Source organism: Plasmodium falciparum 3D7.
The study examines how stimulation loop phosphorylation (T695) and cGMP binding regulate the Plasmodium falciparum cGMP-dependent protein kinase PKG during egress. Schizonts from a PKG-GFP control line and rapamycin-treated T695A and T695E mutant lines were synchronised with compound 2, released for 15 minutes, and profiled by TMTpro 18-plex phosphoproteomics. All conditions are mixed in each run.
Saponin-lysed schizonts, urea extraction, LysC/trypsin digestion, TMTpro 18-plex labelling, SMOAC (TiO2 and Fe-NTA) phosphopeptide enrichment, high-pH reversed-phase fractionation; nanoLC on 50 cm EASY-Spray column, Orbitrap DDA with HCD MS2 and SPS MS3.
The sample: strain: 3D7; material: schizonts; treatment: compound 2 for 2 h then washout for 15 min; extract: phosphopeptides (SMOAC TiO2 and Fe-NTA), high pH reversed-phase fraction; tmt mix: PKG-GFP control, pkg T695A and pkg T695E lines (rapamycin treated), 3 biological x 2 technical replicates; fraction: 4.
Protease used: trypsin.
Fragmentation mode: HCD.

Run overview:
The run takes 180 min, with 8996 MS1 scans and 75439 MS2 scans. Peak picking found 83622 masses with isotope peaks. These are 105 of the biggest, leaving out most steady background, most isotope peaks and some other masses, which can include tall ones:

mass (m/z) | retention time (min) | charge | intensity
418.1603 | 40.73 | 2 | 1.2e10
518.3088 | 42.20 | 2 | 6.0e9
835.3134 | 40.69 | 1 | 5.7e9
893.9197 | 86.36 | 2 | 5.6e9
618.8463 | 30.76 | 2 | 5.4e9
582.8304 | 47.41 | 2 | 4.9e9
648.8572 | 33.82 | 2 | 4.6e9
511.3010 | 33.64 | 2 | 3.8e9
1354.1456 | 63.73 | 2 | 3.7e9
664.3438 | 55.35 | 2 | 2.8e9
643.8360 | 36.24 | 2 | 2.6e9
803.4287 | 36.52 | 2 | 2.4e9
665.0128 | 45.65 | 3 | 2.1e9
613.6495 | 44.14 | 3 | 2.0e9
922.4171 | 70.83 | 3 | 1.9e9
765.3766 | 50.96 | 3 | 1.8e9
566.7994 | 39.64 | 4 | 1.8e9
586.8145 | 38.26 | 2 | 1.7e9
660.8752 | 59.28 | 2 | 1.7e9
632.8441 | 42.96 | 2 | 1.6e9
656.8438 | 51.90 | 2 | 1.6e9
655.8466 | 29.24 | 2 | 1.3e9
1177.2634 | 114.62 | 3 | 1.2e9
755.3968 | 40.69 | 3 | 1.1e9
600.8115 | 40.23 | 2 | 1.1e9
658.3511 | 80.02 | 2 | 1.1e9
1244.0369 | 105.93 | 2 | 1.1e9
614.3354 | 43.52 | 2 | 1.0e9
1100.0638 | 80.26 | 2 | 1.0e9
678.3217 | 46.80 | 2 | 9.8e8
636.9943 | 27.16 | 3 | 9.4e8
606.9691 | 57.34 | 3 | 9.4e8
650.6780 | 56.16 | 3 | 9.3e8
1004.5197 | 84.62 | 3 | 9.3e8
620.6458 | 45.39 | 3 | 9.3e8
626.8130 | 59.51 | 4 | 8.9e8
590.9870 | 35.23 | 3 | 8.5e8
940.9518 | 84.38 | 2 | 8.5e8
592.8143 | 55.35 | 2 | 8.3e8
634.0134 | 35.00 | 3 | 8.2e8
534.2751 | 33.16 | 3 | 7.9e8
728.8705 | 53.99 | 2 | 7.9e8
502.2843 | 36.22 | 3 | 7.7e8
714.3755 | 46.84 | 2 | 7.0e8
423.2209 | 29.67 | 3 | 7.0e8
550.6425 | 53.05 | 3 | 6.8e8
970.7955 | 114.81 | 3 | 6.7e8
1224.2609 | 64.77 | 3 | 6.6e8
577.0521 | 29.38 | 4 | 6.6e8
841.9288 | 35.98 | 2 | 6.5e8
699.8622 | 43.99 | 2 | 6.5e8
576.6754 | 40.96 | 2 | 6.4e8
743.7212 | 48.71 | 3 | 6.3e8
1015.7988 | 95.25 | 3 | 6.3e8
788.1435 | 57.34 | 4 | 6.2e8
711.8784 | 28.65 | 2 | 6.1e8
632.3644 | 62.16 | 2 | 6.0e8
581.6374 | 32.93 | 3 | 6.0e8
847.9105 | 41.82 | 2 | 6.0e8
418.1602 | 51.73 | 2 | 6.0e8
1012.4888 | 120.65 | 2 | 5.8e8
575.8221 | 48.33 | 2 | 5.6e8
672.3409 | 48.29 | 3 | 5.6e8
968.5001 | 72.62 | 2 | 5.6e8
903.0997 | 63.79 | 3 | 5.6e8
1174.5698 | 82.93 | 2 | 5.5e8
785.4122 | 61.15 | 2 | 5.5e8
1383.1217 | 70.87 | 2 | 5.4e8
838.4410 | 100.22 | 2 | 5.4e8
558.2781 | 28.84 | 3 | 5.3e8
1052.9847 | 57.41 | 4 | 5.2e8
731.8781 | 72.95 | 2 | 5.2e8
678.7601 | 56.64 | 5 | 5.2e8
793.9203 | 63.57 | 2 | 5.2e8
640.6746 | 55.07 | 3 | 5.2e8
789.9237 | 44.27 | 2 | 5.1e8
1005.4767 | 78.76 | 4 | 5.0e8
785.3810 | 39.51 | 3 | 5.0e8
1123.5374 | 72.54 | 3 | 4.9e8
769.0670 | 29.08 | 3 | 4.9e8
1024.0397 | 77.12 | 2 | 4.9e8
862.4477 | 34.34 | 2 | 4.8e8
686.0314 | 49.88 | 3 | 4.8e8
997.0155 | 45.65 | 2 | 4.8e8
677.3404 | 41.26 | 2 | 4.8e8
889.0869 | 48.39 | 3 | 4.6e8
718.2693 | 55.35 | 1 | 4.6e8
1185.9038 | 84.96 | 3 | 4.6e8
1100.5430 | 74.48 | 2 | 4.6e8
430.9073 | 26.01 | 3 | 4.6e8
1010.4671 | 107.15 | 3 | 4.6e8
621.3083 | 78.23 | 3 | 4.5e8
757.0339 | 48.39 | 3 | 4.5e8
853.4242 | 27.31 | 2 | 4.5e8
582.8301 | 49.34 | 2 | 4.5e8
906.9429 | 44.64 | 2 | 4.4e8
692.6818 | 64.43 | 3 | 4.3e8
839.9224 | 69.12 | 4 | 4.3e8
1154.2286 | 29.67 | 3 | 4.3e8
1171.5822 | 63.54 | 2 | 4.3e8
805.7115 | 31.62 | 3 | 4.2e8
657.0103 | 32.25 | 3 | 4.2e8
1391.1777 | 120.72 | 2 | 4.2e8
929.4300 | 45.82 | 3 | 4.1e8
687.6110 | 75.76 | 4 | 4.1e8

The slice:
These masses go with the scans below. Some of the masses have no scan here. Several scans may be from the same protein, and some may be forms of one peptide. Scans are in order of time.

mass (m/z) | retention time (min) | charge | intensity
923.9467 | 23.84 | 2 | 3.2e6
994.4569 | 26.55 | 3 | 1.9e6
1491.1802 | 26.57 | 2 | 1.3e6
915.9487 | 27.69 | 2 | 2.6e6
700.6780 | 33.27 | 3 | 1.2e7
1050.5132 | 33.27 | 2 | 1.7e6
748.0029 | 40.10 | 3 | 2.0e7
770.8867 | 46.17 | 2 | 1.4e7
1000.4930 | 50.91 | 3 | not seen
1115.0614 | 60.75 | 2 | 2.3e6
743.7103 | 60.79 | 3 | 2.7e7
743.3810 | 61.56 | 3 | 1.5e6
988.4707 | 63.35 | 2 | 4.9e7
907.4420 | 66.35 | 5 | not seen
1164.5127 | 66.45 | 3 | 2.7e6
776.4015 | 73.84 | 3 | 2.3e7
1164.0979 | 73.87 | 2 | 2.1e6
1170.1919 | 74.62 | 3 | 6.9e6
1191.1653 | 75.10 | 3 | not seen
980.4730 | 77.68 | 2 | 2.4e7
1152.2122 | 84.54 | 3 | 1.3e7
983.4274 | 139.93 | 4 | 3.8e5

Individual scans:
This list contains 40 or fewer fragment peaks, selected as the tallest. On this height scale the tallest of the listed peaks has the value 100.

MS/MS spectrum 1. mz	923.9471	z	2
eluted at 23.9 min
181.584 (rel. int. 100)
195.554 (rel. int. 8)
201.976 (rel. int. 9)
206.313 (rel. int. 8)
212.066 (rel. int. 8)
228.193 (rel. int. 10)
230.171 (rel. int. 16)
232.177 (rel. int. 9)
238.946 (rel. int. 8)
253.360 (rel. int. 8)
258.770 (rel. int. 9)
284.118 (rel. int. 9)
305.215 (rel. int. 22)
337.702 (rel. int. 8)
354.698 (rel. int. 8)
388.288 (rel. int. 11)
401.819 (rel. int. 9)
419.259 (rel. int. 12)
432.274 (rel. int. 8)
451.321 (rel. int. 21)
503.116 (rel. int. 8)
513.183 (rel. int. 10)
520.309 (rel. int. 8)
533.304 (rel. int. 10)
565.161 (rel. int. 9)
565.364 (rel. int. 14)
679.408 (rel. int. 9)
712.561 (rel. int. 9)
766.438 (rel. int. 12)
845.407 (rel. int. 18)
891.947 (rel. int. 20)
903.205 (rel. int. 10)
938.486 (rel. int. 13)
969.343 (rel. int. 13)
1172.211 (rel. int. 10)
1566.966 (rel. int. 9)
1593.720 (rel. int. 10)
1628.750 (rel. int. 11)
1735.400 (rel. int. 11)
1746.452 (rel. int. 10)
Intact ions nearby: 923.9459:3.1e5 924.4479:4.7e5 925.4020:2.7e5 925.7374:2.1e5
Best match: [TMTpro]-NNM[Oxidation]NDGDSNNK[TMTpro] - 0.95
Protein: Phosphatidylinositol N-acetylglucosaminyltransferase subunit GPI1 (PF3D7_0618900.1, C6KT29)
Annotated peaks:
intact tag: 305.215
b1: 419.259
y1: 451.321
b2: 533.304
y2: 565.364
y3: 679.408
y4: 766.438
b5-CH4SO: 845.407
p-CH4SO++: 891.947
y6: 938.486

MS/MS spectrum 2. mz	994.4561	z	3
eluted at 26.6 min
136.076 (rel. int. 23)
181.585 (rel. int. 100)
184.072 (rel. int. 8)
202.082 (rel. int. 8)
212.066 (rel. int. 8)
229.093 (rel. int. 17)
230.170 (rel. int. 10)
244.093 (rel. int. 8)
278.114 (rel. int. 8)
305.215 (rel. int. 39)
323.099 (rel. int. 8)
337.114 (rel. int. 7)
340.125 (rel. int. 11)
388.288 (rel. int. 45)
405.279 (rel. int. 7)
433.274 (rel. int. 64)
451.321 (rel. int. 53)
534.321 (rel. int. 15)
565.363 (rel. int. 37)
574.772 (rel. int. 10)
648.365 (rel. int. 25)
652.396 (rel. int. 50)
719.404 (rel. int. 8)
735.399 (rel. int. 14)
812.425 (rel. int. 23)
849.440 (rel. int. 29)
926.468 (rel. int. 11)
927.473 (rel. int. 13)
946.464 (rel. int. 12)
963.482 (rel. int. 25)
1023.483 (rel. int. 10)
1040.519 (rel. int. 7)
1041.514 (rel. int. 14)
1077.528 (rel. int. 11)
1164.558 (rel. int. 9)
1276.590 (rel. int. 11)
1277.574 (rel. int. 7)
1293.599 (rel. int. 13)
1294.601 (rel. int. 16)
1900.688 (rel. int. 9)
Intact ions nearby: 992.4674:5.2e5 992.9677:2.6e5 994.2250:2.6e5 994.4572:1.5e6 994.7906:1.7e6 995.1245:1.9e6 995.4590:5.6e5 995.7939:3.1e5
Best match: [TMTpro]-QTNSNNNSEYNNEQNNC[Carbamidomethyl]SNK[TMTpro] - 0.99
Protein: Iron-sulfur cluster assembly protein SufD (SufD, Q8IIW9)
Annotated peaks:
imm Y: 136.076
internal-NS-H2O: 184.072
internal-NS: 202.082
internal-NN: 229.093
internal-NE: 244.093
internal-YN: 278.114
intact tag: 305.215
a1: 405.279
b1: 433.274
y1: 451.321
b2: 534.321
y2: 565.363
b3: 648.365
y3: 652.396
b4: 735.399
y4: 812.425
b5: 849.440
y5: 926.468
y5 13C: 927.473
b6-NH3: 946.464
b6: 963.482
y6-NH3: 1023.483
y6: 1040.519
b7: 1077.528
b8: 1164.558
b9: 1293.599
b9 13C: 1294.601

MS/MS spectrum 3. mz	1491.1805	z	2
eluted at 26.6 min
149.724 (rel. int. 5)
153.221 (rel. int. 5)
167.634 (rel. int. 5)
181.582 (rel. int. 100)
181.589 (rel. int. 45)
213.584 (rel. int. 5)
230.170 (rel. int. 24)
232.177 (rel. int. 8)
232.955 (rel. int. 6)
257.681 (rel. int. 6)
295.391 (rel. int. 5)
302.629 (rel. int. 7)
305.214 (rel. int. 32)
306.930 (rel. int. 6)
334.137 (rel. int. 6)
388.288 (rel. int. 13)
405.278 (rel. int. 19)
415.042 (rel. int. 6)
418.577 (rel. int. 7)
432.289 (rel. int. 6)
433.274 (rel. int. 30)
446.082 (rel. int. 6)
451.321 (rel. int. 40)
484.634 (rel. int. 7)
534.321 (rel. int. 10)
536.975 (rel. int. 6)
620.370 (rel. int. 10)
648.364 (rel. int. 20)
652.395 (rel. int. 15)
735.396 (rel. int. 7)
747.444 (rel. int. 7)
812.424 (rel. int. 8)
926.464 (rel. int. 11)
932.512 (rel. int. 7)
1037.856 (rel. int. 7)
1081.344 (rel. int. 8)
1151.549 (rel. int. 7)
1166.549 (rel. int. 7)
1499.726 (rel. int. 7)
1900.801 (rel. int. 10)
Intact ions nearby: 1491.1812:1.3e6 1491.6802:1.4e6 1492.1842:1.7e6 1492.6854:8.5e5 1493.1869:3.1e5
The same neutral mass as scan 2, in a different charge state and at about the same time. Shared peaks include that scan's b1, b2, b3, b4, y1, y3, y4 and y5.
Best match: [TMTpro]-QTNSNNNSEYNNEQNNC[Carbamidomethyl]SNK[TMTpro] - 0.90
Protein: Iron-sulfur cluster assembly protein SufD (SufD, Q8IIW9)
Annotated peaks:
intact tag: 305.214
a1: 405.278
b1: 433.274
y1: 451.321
b2: 534.321
a3: 620.370
b3: 648.364
y3: 652.395
b4: 735.396
y4: 812.424
y5: 926.464
y7-NH3: 1151.549

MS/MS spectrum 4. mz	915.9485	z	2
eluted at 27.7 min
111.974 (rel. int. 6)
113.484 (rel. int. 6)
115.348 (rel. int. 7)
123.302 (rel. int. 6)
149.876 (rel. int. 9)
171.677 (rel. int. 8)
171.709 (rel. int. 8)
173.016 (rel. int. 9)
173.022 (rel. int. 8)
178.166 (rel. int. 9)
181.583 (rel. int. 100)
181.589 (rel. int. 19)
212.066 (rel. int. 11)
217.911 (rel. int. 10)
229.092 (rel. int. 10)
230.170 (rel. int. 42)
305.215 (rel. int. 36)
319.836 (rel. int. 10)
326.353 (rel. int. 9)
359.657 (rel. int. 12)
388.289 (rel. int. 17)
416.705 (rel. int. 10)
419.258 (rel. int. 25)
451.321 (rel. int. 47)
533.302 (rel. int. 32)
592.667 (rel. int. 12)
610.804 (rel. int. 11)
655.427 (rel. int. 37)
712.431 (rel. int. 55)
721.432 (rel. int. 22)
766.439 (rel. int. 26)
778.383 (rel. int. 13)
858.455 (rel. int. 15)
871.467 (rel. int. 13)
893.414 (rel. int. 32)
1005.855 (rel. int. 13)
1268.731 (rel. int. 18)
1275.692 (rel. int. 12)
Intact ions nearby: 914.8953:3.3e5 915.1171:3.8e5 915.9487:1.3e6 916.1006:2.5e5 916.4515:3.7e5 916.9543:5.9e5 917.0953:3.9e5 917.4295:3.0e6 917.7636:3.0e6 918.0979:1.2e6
Relative to scan 1, the neutral mass is about 16.00 Da lighter. The peaks in common include that scan's b1, b2, y1 and y4.
Best match: [TMTpro]-NNMNDGDSNNK[TMTpro] - 0.90
Protein: Phosphatidylinositol N-acetylglucosaminyltransferase subunit GPI1 (PF3D7_0618900.1, C6KT29)
Annotated peaks:
intact tag: 305.215
b1: 419.258
y1: 451.321
b2: 533.302
y4: 766.439
b4: 778.383
b5: 893.414

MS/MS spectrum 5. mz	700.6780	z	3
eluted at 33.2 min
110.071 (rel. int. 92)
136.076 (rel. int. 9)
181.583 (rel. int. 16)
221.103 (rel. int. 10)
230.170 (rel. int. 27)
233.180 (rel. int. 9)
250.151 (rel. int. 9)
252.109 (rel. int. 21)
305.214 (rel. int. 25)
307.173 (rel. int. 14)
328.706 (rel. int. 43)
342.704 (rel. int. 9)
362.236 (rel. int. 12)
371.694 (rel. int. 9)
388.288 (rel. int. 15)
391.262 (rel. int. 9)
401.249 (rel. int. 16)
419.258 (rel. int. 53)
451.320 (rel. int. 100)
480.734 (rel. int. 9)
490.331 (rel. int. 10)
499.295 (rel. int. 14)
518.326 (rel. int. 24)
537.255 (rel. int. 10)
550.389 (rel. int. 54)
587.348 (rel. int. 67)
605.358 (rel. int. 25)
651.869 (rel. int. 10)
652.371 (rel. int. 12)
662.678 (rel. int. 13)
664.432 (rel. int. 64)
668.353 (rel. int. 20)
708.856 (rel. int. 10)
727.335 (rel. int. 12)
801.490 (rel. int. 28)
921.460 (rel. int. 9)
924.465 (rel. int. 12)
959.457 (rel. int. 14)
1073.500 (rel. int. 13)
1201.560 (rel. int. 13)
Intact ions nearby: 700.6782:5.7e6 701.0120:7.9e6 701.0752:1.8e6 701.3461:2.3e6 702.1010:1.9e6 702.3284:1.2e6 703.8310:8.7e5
Best match: [TMTpro]-NVS[Phospho]PC[Carbamidomethyl]DNQHNVK[TMTpro] - 0.99
Protein: N-alpha-acetyltransferase 15, NatA auxiliary subunit, putative (PF3D7_1244100, Q8I4Y9)
Annotated peaks:
imm H: 110.071
internal-HN: 252.109
intact tag: 305.214
a1: 391.262
y4++: 401.249
b1: 419.258
y1: 451.320
a2: 490.331
b2: 518.326
y2: 550.389
b3-H3PO4: 587.348
y3: 664.432
y4: 801.490
b6-H3PO4: 959.457
b7-H3PO4: 1073.500
b8-H3PO4: 1201.560

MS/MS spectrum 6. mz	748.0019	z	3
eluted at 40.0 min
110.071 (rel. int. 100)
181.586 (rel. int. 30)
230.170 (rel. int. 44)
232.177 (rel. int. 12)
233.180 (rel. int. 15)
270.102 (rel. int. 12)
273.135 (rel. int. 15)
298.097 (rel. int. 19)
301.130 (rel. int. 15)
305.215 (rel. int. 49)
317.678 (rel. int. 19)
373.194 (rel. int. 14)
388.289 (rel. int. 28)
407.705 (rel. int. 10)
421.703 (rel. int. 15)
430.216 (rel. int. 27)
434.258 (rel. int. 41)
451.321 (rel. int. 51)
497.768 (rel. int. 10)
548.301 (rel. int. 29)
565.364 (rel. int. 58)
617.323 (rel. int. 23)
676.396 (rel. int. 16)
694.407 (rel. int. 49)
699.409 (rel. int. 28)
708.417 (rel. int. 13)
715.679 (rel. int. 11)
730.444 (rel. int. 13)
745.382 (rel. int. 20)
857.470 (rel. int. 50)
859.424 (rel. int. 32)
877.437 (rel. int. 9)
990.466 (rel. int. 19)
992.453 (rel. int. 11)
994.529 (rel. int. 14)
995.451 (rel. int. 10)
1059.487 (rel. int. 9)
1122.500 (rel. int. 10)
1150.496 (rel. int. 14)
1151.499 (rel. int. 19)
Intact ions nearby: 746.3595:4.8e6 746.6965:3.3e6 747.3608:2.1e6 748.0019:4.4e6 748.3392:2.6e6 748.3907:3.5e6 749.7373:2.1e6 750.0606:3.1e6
Best match: [TMTpro]-ENS[Phospho]QNMC[Carbamidomethyl]HYENK[TMTpro] - 0.99
Protein: Transporter, putative (PF3D7_0209600, O96181)
Annotated peaks:
imm H: 110.071
internal-C[Carbamidomethyl]H-CO: 270.102
internal-HY-CO: 273.135
internal-C[Carbamidomethyl]H: 298.097
internal-HY: 301.130
intact tag: 305.215
b1: 434.258
y1: 451.321
y5++: 497.768
b2: 548.301
y2: 565.364
b3-H3PO4: 617.323
y3-H2O: 676.396
y3: 694.407
b4-H3PO4: 745.382
y4: 857.470
b5-H3PO4: 859.424
b6-H3PO4: 990.466
y5: 994.529
b7-H3PO4: 1150.496
b7-H3PO4 13C: 1151.499

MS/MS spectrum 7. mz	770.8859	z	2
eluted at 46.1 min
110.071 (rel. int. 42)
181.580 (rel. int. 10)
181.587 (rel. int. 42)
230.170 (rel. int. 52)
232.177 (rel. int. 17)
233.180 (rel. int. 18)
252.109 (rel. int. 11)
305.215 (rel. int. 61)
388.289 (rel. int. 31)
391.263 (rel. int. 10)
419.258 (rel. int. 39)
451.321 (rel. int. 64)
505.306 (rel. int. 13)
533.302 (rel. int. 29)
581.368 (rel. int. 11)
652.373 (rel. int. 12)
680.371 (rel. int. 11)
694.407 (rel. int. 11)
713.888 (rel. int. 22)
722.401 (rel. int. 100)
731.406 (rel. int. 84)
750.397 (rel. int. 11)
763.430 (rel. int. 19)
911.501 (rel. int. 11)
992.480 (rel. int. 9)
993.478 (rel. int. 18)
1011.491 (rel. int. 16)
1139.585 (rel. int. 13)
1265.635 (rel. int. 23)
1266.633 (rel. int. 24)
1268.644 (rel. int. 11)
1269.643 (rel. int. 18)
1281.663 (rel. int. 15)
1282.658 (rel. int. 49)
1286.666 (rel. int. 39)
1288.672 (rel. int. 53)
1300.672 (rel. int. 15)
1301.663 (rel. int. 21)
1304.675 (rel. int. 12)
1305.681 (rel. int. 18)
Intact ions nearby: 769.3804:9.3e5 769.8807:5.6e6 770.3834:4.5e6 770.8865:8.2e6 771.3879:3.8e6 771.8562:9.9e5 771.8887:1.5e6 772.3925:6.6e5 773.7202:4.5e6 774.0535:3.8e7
Best match: [TMTpro]-NNFS[Phospho]NEK[TMTpro] - 0.98
Protein: Phosphatidylinositol N-acetylglucosaminyltransferase subunit GPI1 (PF3D7_0618900.1, C6KT29)
Annotated peaks:
intact tag: 305.215
a1: 391.263
b1: 419.258
y1: 451.321
a2: 505.306
b2: 533.302
a3: 652.373
b3: 680.371
y3: 694.407
y4-H3PO4: 763.430
b6-H3PO4: 992.480

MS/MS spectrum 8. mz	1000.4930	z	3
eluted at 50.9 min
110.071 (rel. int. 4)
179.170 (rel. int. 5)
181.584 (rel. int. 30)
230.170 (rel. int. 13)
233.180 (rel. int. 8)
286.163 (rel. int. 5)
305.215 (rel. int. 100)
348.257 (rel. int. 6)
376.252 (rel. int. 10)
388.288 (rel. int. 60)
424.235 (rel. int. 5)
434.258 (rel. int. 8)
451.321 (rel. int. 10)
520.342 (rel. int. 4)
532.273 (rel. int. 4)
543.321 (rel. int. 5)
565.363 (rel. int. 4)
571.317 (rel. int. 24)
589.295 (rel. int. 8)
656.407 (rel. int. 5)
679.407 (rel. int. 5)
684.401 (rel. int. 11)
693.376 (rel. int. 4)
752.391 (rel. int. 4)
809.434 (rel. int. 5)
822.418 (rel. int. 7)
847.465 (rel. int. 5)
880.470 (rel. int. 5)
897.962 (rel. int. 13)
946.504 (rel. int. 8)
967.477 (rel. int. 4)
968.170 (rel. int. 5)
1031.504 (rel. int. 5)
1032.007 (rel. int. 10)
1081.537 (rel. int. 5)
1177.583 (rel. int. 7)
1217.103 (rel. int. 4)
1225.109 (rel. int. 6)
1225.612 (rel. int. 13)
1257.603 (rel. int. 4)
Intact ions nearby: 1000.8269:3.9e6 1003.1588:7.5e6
Best match: [TMTpro]-EHIYSENITPSSSNNNNDNNK[TMTpro] - 0.90
Protein: Phosphatidylinositol N-acetylglucosaminyltransferase subunit GPI1 (PF3D7_0618900.1, C6KT29)
Annotated peaks:
imm H: 110.071
b2++: 286.163
intact tag: 305.215
b4++: 424.235
b1: 434.258
y1: 451.321
b6++: 532.273
a2: 543.321
y2: 565.363
b2: 571.317
b7++: 589.295
a3: 656.407
y3: 679.407
b3: 684.401
b4: 847.465
b7: 1177.583

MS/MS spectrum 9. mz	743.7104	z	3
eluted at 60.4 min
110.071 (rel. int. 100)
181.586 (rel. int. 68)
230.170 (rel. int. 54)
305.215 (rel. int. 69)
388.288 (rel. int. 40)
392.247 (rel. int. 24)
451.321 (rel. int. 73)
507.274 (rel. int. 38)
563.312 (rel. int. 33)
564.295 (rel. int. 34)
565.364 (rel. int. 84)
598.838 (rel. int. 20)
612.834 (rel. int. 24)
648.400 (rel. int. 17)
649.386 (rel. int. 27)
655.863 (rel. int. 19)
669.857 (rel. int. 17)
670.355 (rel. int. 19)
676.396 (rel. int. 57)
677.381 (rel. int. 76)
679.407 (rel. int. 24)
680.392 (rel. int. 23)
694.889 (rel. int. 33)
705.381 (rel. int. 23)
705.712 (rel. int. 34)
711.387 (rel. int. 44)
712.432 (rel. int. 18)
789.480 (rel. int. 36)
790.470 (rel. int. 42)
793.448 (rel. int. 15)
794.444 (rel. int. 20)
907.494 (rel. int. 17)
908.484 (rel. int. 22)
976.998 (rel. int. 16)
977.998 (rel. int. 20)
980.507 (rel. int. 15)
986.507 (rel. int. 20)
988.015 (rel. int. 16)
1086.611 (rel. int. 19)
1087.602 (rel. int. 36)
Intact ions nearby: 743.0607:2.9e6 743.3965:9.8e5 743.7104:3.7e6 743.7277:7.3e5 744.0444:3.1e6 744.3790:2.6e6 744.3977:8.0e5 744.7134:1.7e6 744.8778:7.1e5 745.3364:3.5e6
Best match: [TMTpro]-SN[Deamidated]GILLS[Phospho]DHNNNNK[TMTpro] - 0.90
Protein: N-alpha-acetyltransferase 15, NatA auxiliary subunit, putative (PF3D7_1244100, Q8I4Y9)
Annotated peaks:
imm H: 110.071
intact tag: 305.215
b1: 392.247
y1: 451.321
b2: 507.274
b3: 564.295
y2: 565.364
b9-H3PO4++: 612.834
a4: 649.386
b10-H3PO4++: 669.857
b10-H3PO4++ 13C: 670.355
b4: 677.381
y3: 679.407
b5: 790.470
y4: 793.448
y5: 907.494
b8-H3PO4: 1087.602

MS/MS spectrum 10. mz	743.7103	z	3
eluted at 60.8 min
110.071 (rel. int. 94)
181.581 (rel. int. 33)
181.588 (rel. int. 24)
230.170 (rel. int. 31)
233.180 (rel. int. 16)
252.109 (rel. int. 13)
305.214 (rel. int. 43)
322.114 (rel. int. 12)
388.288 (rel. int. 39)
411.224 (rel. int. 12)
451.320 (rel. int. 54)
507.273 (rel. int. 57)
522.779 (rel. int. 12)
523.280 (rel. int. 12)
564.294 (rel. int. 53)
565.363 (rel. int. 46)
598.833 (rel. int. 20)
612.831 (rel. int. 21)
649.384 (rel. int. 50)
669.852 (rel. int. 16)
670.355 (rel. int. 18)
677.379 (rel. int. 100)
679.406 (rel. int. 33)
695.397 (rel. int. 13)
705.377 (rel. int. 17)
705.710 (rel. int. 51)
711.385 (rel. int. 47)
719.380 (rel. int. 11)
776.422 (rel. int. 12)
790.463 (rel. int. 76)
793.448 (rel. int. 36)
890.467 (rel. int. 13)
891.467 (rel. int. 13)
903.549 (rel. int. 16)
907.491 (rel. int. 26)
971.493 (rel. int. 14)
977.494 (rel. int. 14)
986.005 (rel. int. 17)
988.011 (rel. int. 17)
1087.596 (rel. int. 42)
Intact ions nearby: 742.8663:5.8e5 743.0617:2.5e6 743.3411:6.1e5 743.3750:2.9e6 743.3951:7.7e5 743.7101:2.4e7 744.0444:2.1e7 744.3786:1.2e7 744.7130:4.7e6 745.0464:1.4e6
Same precursor as scan 9 and at about the same time. The peaks in common include scan 9's b3, b4, b5, y1, y2, y3, y4 and y5.
Best match: [TMTpro]-SN[Deamidated]GILLS[Phospho]DHNNNNK[TMTpro] - 0.80
Protein: N-alpha-acetyltransferase 15, NatA auxiliary subunit, putative (PF3D7_1244100, Q8I4Y9), if the peptide is right
Annotated peaks:
imm H: 110.071
internal-HN: 252.109
intact tag: 305.214
y1: 451.320
b2: 507.273
y6++: 522.779
y6++ 13C: 523.280
b3: 564.294
y2: 565.363
b9-H3PO4++: 612.831
a4: 649.384
b10-H3PO4++: 669.852
b10-H3PO4++ 13C: 670.355
b4: 677.379
y3: 679.406
y4-NH3: 776.422
b5: 790.463
y4: 793.448
y5-NH3: 890.467
y5-NH3 13C: 891.467
b6: 903.549
y5: 907.491
b8-H3PO4: 1087.596

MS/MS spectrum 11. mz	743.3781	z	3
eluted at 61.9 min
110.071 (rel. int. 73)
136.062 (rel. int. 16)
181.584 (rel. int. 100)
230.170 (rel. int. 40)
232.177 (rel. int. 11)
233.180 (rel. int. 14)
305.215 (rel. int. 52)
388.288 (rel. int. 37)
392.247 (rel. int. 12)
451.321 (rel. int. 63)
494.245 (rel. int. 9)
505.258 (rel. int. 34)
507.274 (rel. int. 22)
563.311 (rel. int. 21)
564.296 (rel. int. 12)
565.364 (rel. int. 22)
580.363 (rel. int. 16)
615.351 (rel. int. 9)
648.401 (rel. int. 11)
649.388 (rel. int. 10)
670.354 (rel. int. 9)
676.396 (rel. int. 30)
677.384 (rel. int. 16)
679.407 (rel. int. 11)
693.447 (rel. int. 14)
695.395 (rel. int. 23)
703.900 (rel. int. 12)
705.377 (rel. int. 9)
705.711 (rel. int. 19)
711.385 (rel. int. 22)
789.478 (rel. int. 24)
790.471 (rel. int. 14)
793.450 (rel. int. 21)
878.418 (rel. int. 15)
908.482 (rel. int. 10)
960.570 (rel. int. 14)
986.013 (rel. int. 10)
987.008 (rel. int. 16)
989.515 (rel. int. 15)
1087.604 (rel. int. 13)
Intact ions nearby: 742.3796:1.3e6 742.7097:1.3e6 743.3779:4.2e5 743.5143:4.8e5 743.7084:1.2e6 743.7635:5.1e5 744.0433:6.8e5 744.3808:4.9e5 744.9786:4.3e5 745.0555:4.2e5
Compared with scan 9, this peptide measures about 1.00 Da lighter. Shared peaks include scan 9's b1, y1, y2, y3 and y4. Moved by the same mass: scan 9's b3 to 563.311, b4 to 676.396, b5 to 789.478.
Best match: [TMTpro]-SNGILLS[Phospho]DHNNNNK[TMTpro] - 0.85
Protein: N-alpha-acetyltransferase 15, NatA auxiliary subunit, putative (PF3D7_1244100, Q8I4Y9)
Annotated peaks:
imm H: 110.071
intact tag: 305.215
b1: 392.247
y1: 451.321
b3: 563.311
y2: 565.364
a4: 648.401
b4: 676.396
y3: 679.407
b5: 789.478
y4: 793.450

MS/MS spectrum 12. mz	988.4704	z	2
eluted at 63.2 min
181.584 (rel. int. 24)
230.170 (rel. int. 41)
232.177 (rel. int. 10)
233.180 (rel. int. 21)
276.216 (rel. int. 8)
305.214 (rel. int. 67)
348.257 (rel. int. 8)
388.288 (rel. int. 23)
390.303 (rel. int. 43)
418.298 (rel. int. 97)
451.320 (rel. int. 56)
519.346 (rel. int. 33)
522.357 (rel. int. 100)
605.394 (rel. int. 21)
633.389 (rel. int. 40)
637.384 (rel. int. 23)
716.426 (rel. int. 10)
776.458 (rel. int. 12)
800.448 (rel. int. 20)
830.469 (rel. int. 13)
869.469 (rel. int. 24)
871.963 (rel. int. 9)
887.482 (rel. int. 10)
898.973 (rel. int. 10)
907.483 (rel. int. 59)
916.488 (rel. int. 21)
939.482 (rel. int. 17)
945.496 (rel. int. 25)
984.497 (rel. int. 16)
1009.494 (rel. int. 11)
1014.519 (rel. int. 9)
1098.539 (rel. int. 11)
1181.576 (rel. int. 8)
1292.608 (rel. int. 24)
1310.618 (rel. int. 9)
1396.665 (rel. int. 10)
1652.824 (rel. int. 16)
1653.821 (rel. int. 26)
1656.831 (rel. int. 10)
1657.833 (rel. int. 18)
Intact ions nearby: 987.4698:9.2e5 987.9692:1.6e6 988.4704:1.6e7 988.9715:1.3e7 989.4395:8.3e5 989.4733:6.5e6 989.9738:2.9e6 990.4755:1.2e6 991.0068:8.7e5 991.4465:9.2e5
Best match: [TMTpro]-LTNM[Oxidation]NDS[Phospho]YDAK[TMTpro] - 0.99
Protein: Ring-exported protein 2 (PF3D7_0936000, Q8I2G0)
Annotated peaks:
intact tag: 305.214
a1: 390.303
b1: 418.298
y1: 451.320
b2: 519.346
y2: 522.357
a3: 605.394
b3: 633.389
y3: 637.384
b4-CH4SO: 716.426
y4: 800.448
b5-CH4SO: 830.469
y5-H3PO4: 869.469
p-H3PO4++: 939.482
b6-CH4SO: 945.496
y6-H3PO4: 984.497
b6: 1009.494
y7-H3PO4: 1098.539

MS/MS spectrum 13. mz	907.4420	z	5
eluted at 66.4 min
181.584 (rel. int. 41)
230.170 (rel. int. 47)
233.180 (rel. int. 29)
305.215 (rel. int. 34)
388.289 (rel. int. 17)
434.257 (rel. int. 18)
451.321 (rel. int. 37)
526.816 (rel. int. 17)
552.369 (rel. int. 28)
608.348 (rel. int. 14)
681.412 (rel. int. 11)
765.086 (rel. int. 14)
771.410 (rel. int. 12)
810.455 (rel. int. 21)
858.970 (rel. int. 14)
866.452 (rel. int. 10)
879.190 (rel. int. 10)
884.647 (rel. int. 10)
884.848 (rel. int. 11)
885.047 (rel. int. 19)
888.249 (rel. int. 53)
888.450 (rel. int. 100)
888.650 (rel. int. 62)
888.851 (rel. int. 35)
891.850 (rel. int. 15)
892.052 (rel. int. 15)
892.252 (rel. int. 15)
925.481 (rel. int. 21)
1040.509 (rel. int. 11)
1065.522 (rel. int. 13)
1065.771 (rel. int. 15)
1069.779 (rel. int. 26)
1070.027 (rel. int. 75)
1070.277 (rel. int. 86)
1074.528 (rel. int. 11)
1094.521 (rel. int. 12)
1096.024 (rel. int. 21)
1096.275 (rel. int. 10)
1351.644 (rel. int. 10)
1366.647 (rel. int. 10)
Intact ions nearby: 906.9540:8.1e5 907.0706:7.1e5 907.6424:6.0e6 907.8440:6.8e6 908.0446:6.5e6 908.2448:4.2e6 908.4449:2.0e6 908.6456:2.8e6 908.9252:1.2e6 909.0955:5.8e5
Best match: none found

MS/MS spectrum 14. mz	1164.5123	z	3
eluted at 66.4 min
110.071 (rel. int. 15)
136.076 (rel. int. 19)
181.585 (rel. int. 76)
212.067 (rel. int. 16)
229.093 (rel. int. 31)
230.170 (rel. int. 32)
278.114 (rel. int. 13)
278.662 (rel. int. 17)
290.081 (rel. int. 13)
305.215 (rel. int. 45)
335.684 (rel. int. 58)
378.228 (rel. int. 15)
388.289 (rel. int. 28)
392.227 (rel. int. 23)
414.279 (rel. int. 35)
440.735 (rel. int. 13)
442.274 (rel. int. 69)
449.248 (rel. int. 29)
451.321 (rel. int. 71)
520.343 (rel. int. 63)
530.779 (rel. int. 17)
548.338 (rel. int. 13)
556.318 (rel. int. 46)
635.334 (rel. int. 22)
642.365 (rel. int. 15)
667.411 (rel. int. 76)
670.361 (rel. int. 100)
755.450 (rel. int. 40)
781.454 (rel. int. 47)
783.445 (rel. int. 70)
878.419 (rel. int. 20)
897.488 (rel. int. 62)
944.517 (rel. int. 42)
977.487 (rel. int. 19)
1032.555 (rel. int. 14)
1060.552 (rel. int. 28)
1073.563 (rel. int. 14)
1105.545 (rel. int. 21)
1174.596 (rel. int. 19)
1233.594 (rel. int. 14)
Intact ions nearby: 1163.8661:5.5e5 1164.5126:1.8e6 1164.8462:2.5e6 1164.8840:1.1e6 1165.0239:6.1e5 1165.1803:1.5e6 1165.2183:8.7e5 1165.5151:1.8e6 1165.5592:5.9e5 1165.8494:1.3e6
Best match: [TMTpro]-HNNINYNNNDDNVNNSC[Carbamidomethyl]EYNFS[Phospho]K[TMTpro] - 0.99
Protein: Transporter, putative (PF3D7_0209600, O96181)
Annotated peaks:
imm H: 110.071
imm Y: 136.076
internal-NN: 229.093
internal-NY: 278.114
b2++: 278.662
internal-C[Carbamidomethyl]E: 290.081
intact tag: 305.215
b3++: 335.684
b4++: 392.227
a1: 414.279
b5-NH3++: 440.735
b1: 442.274
b5++: 449.248
y1: 451.321
y2-H3PO4: 520.343
b6++: 530.779
b2: 556.318
a3: 642.365
y3-H3PO4: 667.411
b3: 670.361
a4: 755.450
y4-H3PO4: 781.454
b4: 783.445
b5: 897.488
y5-H3PO4: 944.517
a6: 1032.555
b6: 1060.552
y6-H3PO4: 1073.563
b7: 1174.596
y7-H3PO4: 1233.594

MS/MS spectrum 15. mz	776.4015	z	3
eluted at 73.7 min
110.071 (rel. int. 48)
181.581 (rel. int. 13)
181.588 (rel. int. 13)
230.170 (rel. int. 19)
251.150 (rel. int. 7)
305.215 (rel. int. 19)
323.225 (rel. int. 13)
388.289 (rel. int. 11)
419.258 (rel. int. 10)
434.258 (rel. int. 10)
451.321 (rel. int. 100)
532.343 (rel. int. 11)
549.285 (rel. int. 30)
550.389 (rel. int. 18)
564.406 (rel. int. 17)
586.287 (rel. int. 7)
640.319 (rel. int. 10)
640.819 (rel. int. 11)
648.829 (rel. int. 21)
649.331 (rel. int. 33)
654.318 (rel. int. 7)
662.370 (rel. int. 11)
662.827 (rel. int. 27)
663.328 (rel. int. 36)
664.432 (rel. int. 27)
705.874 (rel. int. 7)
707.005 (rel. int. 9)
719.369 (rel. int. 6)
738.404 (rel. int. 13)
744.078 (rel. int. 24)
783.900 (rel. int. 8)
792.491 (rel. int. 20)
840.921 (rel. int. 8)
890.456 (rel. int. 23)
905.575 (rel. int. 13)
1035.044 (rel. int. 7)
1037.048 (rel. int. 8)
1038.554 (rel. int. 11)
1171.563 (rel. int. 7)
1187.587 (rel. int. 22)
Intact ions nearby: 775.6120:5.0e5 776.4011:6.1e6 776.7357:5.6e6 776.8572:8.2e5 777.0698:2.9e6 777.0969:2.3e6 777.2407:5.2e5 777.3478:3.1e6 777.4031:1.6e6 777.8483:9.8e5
Best match: [TMTpro]-EDLNNIS[Phospho]DHLQNVK[TMTpro] - 0.99
Protein: N-alpha-acetyltransferase 15, NatA auxiliary subunit, putative (PF3D7_1244100, Q8I4Y9)
Annotated peaks:
imm H: 110.071
internal-HL: 251.150
intact tag: 305.215
b1: 434.258
y1: 451.321
b2: 549.285
y2: 550.389
y8-NH3++: 654.318
b3: 662.370
y3: 664.432
y9++: 719.369
y4: 792.491
b5: 890.456
y5: 905.575
b8-H3PO4: 1187.587

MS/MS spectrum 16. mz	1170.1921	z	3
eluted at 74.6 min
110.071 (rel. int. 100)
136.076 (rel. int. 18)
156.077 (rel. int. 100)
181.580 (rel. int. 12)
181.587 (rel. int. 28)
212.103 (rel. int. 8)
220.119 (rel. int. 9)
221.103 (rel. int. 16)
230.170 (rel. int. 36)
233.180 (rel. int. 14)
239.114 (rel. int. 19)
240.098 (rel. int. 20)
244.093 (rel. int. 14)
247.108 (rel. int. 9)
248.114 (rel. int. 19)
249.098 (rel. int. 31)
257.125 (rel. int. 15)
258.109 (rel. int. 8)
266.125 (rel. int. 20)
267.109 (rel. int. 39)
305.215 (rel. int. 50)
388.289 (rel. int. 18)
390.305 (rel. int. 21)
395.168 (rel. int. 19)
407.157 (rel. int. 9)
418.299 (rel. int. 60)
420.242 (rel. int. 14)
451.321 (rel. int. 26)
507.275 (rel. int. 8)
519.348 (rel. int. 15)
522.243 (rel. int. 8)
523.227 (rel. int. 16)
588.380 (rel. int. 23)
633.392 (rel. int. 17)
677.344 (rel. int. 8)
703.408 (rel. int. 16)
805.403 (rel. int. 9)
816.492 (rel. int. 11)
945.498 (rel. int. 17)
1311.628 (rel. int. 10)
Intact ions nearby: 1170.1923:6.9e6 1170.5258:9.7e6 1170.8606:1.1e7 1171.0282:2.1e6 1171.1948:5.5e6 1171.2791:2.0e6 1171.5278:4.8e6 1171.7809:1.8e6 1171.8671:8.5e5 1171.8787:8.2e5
Best match: [TMTpro]-LTNM[Oxidation]NDS[Phospho]YDAK[TMTpro]NSGFAEQYDQQQH - 0.35; else [TMTpro]-LTNM[Oxidation]NDSYDAK[TMTpro]NS[Phospho]GFAEQYDQQQH - 0.10; else [TMTpro]-LTNM[Oxidation]NDSY[Phospho]DAK[TMTpro]NSGFAEQYDQQQH - 0.05
The peaks do not settle the modification site.
Protein: Ring-exported protein 2 (PF3D7_0936000, Q8I2G0), if the peptide is right
Annotated peaks for the leading candidate:
imm H: 110.071
imm Y: 136.076
y1: 156.077
internal-EQ-H2O: 240.098
internal-DQ: 244.093
internal-QQ: 257.125
internal-EQ: 258.109
y2-H2O: 266.125
y2-NH3: 267.109
intact tag: 305.215
a1: 390.305
y3-NH3: 395.168
internal-QYD: 407.157
b1: 418.299
b2: 519.348
y4-H2O: 522.243
y4-NH3: 523.227
b3: 633.392
b6-CH4SO: 945.498

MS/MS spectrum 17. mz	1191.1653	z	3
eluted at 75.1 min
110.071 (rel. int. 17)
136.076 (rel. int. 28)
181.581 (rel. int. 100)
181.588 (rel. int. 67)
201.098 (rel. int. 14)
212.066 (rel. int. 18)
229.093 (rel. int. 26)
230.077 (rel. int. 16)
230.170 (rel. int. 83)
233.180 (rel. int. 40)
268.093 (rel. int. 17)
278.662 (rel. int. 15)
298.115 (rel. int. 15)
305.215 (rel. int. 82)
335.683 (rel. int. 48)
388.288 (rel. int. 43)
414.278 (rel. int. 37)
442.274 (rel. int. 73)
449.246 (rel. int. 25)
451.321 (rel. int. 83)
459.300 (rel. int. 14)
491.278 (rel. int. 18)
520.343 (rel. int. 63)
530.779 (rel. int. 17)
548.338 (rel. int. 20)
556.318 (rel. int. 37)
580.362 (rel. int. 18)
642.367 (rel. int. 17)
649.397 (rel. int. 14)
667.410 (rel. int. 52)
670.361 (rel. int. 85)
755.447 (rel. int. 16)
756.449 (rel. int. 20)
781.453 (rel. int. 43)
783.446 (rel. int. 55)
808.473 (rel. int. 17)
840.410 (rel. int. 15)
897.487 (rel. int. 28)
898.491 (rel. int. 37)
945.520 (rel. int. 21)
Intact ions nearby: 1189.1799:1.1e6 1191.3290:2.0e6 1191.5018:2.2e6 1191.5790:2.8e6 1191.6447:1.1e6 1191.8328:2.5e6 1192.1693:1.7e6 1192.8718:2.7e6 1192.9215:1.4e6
Against scan 14, the neutral mass is about 79.96 Da heavier. Shared peaks include that scan's b2++, b3, b3++, b4, b5, b5++, b6++ and y1.
Best match: [TMTpro]-HNNINYNNNDDNVNNS[Phospho]C[Carbamidomethyl]EYNFS[Phospho]K[TMTpro] - 0.75; else [TMTpro]-HNNINYNNNDDNVNNSC[Carbamidomethyl]EY[Phospho]NFS[Phospho]K[TMTpro] - 0.10
The peaks do not settle the modification site.
Protein: Transporter, putative (PF3D7_0209600, O96181)
Annotated peaks for the leading candidate:
imm H: 110.071
imm Y: 136.076
internal-NN-CO: 201.098
internal-NN: 229.093
internal-ND: 230.077
b2++: 278.662
intact tag: 305.215
b3++: 335.683
a1: 414.278
b1: 442.274
b5++: 449.246
y1: 451.321
y2-H3PO4: 520.343
b6++: 530.779
b2: 556.318
a3: 642.367
y3-H3PO4: 667.410
b3: 670.361
a4: 755.447
y4-H3PO4: 781.453
b4: 783.446
b5: 897.487

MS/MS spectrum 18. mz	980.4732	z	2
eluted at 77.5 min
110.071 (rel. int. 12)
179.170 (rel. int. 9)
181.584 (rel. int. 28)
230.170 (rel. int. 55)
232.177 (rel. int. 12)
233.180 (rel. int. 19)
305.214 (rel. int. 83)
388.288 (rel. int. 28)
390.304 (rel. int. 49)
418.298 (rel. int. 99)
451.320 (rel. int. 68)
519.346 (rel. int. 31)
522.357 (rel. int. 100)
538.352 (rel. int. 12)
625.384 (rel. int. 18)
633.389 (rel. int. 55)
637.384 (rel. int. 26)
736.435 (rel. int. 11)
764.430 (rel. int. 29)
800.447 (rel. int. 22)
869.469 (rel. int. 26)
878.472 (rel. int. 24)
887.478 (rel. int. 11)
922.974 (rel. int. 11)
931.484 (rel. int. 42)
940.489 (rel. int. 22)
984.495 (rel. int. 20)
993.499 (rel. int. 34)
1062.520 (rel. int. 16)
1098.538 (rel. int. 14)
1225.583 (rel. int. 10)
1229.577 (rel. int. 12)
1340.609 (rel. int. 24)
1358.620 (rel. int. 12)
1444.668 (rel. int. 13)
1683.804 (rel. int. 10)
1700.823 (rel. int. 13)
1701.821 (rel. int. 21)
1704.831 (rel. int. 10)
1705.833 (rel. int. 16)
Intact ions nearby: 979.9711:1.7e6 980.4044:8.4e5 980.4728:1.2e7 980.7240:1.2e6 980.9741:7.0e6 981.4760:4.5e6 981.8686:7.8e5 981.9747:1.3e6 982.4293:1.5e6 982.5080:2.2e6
Compared with scan 12, the neutral mass is about 15.99 Da lighter. The peaks in common include that scan's b1, b2, b3, y1, y2, y3 and y4. Shifted by that mass: that scan's b6 to 993.499.
Best match: [TMTpro]-LTNMNDS[Phospho]YDAK[TMTpro] - 0.99
Protein: Ring-exported protein 2 (PF3D7_0936000, Q8I2G0)
Annotated peaks:
intact tag: 305.214
a1: 390.304
b1: 418.298
y1: 451.320
b2: 519.346
y2: 522.357
b3: 633.389
y3: 637.384
a4: 736.435
b4: 764.430
y4: 800.447
y5-H3PO4: 869.469
b5: 878.472
p-H3PO4++: 931.484
y6-H3PO4: 984.495
b6: 993.499
b7-H3PO4: 1062.520
y7-H3PO4: 1098.538
b8-H3PO4: 1225.583
y8-H3PO4: 1229.577
b9-H3PO4: 1340.609
y10-H3PO4: 1444.668

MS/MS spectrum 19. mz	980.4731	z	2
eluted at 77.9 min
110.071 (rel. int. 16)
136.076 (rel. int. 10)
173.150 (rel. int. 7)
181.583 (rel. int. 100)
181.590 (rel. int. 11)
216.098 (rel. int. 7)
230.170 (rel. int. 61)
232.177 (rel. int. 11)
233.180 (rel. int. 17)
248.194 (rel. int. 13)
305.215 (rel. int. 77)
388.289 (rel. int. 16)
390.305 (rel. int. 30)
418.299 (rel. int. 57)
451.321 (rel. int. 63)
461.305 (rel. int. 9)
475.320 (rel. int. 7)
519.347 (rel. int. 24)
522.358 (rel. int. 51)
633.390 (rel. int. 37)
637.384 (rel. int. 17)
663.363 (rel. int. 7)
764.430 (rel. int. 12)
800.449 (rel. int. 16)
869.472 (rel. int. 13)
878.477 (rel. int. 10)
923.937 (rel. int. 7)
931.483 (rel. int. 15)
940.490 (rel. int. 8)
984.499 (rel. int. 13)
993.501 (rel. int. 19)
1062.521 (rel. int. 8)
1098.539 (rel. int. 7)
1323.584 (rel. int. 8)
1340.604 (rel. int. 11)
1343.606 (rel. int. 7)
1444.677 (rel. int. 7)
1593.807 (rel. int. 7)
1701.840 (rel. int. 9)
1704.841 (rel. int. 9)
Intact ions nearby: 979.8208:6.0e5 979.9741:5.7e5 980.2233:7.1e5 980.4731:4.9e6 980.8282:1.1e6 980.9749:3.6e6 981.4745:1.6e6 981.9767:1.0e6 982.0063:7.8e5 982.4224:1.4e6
The same precursor as scan 18 and at about the same time. Recurring here: scan 18's b3, b4, b5, b6, y1, y2, y3 and y4.
Best match: [TMTpro]-LTNMNDS[Phospho]YDAK[TMTpro] - 0.99
Protein: Ring-exported protein 2 (PF3D7_0936000, Q8I2G0)
Annotated peaks:
imm Y: 136.076
internal-TN: 216.098
intact tag: 305.215
a1: 390.305
b1: 418.299
y1: 451.321
b2: 519.347
y2: 522.358
b3: 633.390
y3: 637.384
b4: 764.430
y4: 800.449
y5-H3PO4: 869.472
b5: 878.477
p-H3PO4++: 931.483
y6-H3PO4: 984.499
b6: 993.501
b7-H3PO4: 1062.521
y7-H3PO4: 1098.539
b9-H3PO4: 1340.604
y10-H3PO4: 1444.677

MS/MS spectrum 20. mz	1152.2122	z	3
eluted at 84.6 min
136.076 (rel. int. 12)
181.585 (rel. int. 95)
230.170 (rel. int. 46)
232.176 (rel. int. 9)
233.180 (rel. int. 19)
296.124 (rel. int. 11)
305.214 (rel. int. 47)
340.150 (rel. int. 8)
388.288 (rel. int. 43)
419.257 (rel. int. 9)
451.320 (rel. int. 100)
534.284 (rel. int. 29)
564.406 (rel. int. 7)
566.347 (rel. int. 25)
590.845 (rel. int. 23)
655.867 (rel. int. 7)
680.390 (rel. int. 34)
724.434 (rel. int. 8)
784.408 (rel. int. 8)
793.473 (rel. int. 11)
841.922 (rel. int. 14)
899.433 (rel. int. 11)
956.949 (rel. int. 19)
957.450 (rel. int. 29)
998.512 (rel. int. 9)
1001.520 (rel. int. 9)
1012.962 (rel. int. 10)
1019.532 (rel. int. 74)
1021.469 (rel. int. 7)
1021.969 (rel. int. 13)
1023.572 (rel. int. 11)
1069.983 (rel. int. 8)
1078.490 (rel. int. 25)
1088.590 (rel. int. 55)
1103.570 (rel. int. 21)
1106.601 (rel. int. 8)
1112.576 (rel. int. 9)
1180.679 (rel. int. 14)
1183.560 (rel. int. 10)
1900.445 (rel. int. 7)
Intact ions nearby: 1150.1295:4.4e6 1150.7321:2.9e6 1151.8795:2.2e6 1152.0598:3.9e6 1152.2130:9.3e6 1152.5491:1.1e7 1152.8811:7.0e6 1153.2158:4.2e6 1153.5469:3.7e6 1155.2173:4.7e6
Best match: [TMTpro]-NDK[TMTpro]VDEEEDDDENIPS[Phospho]ELNDK[TMTpro] - 0.99
Protein: N-alpha-acetyltransferase 15, NatA auxiliary subunit, putative (PF3D7_1244100, Q8I4Y9)
Annotated peaks:
intact tag: 305.214
b1: 419.257
y1: 451.320
b2: 534.284
y2: 566.347
b5++: 590.845
y3: 680.390
b8++: 784.408
y4: 793.473
b9++: 841.922
b10++: 899.433
b11++: 956.949
b11++ 13C: 957.450
b12-NH3++: 1012.962
b12++: 1021.469
b12++ 13C: 1021.969
b13-NH3++: 1069.983
b13++: 1078.490
y7-H3PO4: 1088.590
b5: 1180.679
b15++: 1183.560

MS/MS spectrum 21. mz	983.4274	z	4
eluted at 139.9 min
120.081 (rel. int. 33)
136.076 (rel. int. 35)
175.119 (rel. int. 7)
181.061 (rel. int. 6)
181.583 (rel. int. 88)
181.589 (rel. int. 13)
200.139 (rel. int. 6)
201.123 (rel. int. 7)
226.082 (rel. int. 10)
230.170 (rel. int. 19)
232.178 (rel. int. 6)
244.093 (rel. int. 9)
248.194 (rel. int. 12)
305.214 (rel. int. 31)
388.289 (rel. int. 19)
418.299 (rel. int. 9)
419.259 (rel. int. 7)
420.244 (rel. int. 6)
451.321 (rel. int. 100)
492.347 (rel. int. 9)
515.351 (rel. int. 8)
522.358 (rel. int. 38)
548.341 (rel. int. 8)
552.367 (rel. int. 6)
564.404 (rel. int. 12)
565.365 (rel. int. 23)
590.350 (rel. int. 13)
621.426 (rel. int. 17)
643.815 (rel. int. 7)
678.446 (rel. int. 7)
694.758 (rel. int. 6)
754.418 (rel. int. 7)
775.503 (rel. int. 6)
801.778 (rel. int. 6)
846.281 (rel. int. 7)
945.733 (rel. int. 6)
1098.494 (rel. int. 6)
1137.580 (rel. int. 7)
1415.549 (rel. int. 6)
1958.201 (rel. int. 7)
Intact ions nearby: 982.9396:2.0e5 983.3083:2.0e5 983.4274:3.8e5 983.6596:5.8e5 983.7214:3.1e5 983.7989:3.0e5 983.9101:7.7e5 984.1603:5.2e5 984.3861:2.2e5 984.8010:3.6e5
Best match: unassigned

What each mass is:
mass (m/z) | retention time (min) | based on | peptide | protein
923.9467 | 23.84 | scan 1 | [TMTpro]-NNM[Oxidation]NDGDSNNK[TMTpro] | Phosphatidylinositol N-acetylglucosaminyltransferase subunit GPI1 (C6KT29)
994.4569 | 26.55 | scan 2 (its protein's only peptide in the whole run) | [TMTpro]-QTNSNNNSEYNNEQNNC[Carbamidomethyl]SNK[TMTpro] | SufD (rests on one peptide)
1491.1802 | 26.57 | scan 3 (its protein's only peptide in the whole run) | [TMTpro]-QTNSNNNSEYNNEQNNC[Carbamidomethyl]SNK[TMTpro] | SufD (rests on one peptide)
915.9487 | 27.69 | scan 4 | [TMTpro]-NNMNDGDSNNK[TMTpro] | Phosphatidylinositol N-acetylglucosaminyltransferase subunit GPI1 (C6KT29)
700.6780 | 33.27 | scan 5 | [TMTpro]-NVS[Phospho]PC[Carbamidomethyl]DNQHNVK[TMTpro] | N-alpha-acetyltransferase 15, NatA auxiliary subunit, putative (Q8I4Y9)
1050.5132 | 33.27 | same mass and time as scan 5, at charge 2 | [TMTpro]-NVS[Phospho]PC[Carbamidomethyl]DNQHNVK[TMTpro] | N-alpha-acetyltransferase 15, NatA auxiliary subunit, putative (Q8I4Y9)
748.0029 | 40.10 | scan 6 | [TMTpro]-ENS[Phospho]QNMC[Carbamidomethyl]HYENK[TMTpro] | Transporter, putative (O96181)
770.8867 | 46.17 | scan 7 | [TMTpro]-NNFS[Phospho]NEK[TMTpro] | Phosphatidylinositol N-acetylglucosaminyltransferase subunit GPI1 (C6KT29)
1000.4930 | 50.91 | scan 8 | [TMTpro]-EHIYSENITPSSSNNNNDNNK[TMTpro] | Phosphatidylinositol N-acetylglucosaminyltransferase subunit GPI1 (C6KT29)
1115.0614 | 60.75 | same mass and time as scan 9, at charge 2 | [TMTpro]-SN[Deamidated]GILLS[Phospho]DHNNNNK[TMTpro] | N-alpha-acetyltransferase 15, NatA auxiliary subunit, putative (Q8I4Y9)
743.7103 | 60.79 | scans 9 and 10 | [TMTpro]-SN[Deamidated]GILLS[Phospho]DHNNNNK[TMTpro] | N-alpha-acetyltransferase 15, NatA auxiliary subunit, putative (Q8I4Y9)
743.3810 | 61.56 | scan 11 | [TMTpro]-SNGILLS[Phospho]DHNNNNK[TMTpro] | N-alpha-acetyltransferase 15, NatA auxiliary subunit, putative (Q8I4Y9)
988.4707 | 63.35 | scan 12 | [TMTpro]-LTNM[Oxidation]NDS[Phospho]YDAK[TMTpro] | Ring-exported protein 2 (Q8I2G0)
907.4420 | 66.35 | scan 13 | unknown | -
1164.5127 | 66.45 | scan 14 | [TMTpro]-HNNINYNNNDDNVNNSC[Carbamidomethyl]EYNFS[Phospho]K[TMTpro] | Transporter, putative (O96181)
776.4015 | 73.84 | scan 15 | [TMTpro]-EDLNNIS[Phospho]DHLQNVK[TMTpro] | N-alpha-acetyltransferase 15, NatA auxiliary subunit, putative (Q8I4Y9)
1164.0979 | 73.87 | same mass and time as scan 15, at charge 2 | [TMTpro]-EDLNNIS[Phospho]DHLQNVK[TMTpro] | N-alpha-acetyltransferase 15, NatA auxiliary subunit, putative (Q8I4Y9)
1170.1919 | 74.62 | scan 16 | [TMTpro]-LTNM[Oxidation]NDS[Phospho]YDAK[TMTpro]NSGFAEQYDQQQH (only a guess) | Ring-exported protein 2 (Q8I2G0), if the peptide is right
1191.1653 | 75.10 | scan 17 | [TMTpro]-HNNINYNNNDDNVNNS[Phospho]C[Carbamidomethyl]EYNFS[Phospho]K[TMTpro] (site uncertain) | Transporter, putative (O96181)
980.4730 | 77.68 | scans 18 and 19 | [TMTpro]-LTNMNDS[Phospho]YDAK[TMTpro] | Ring-exported protein 2 (Q8I2G0)
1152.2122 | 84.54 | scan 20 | [TMTpro]-NDK[TMTpro]VDEEEDDDENIPS[Phospho]ELNDK[TMTpro] | N-alpha-acetyltransferase 15, NatA auxiliary subunit, putative (Q8I4Y9)
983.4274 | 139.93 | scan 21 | unknown | -

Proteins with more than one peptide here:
- Scans 1, 4, 7 and 8: 3 peptides of Phosphatidylinositol N-acetylglucosaminyltransferase subunit GPI1 (PF3D7_0618900.1, C6KT29). These scans cover residues 206-216, 233-239 and 253-273 of its 729 residues.
- Scans 5, 9, 11, 15 and 20: 4 peptides of N-alpha-acetyltransferase 15, NatA auxiliary subunit, putative (PF3D7_1244100, Q8I4Y9). These scans cover residues 610-623, 652-665, 673-693 and 910-921 of its 1296 residues. Scan 10 may belong here too.
- Scans 6, 14 and 17: 2 peptides of Transporter, putative (PF3D7_0209600, O96181). These scans cover residues 225-259 of its 1132 residues.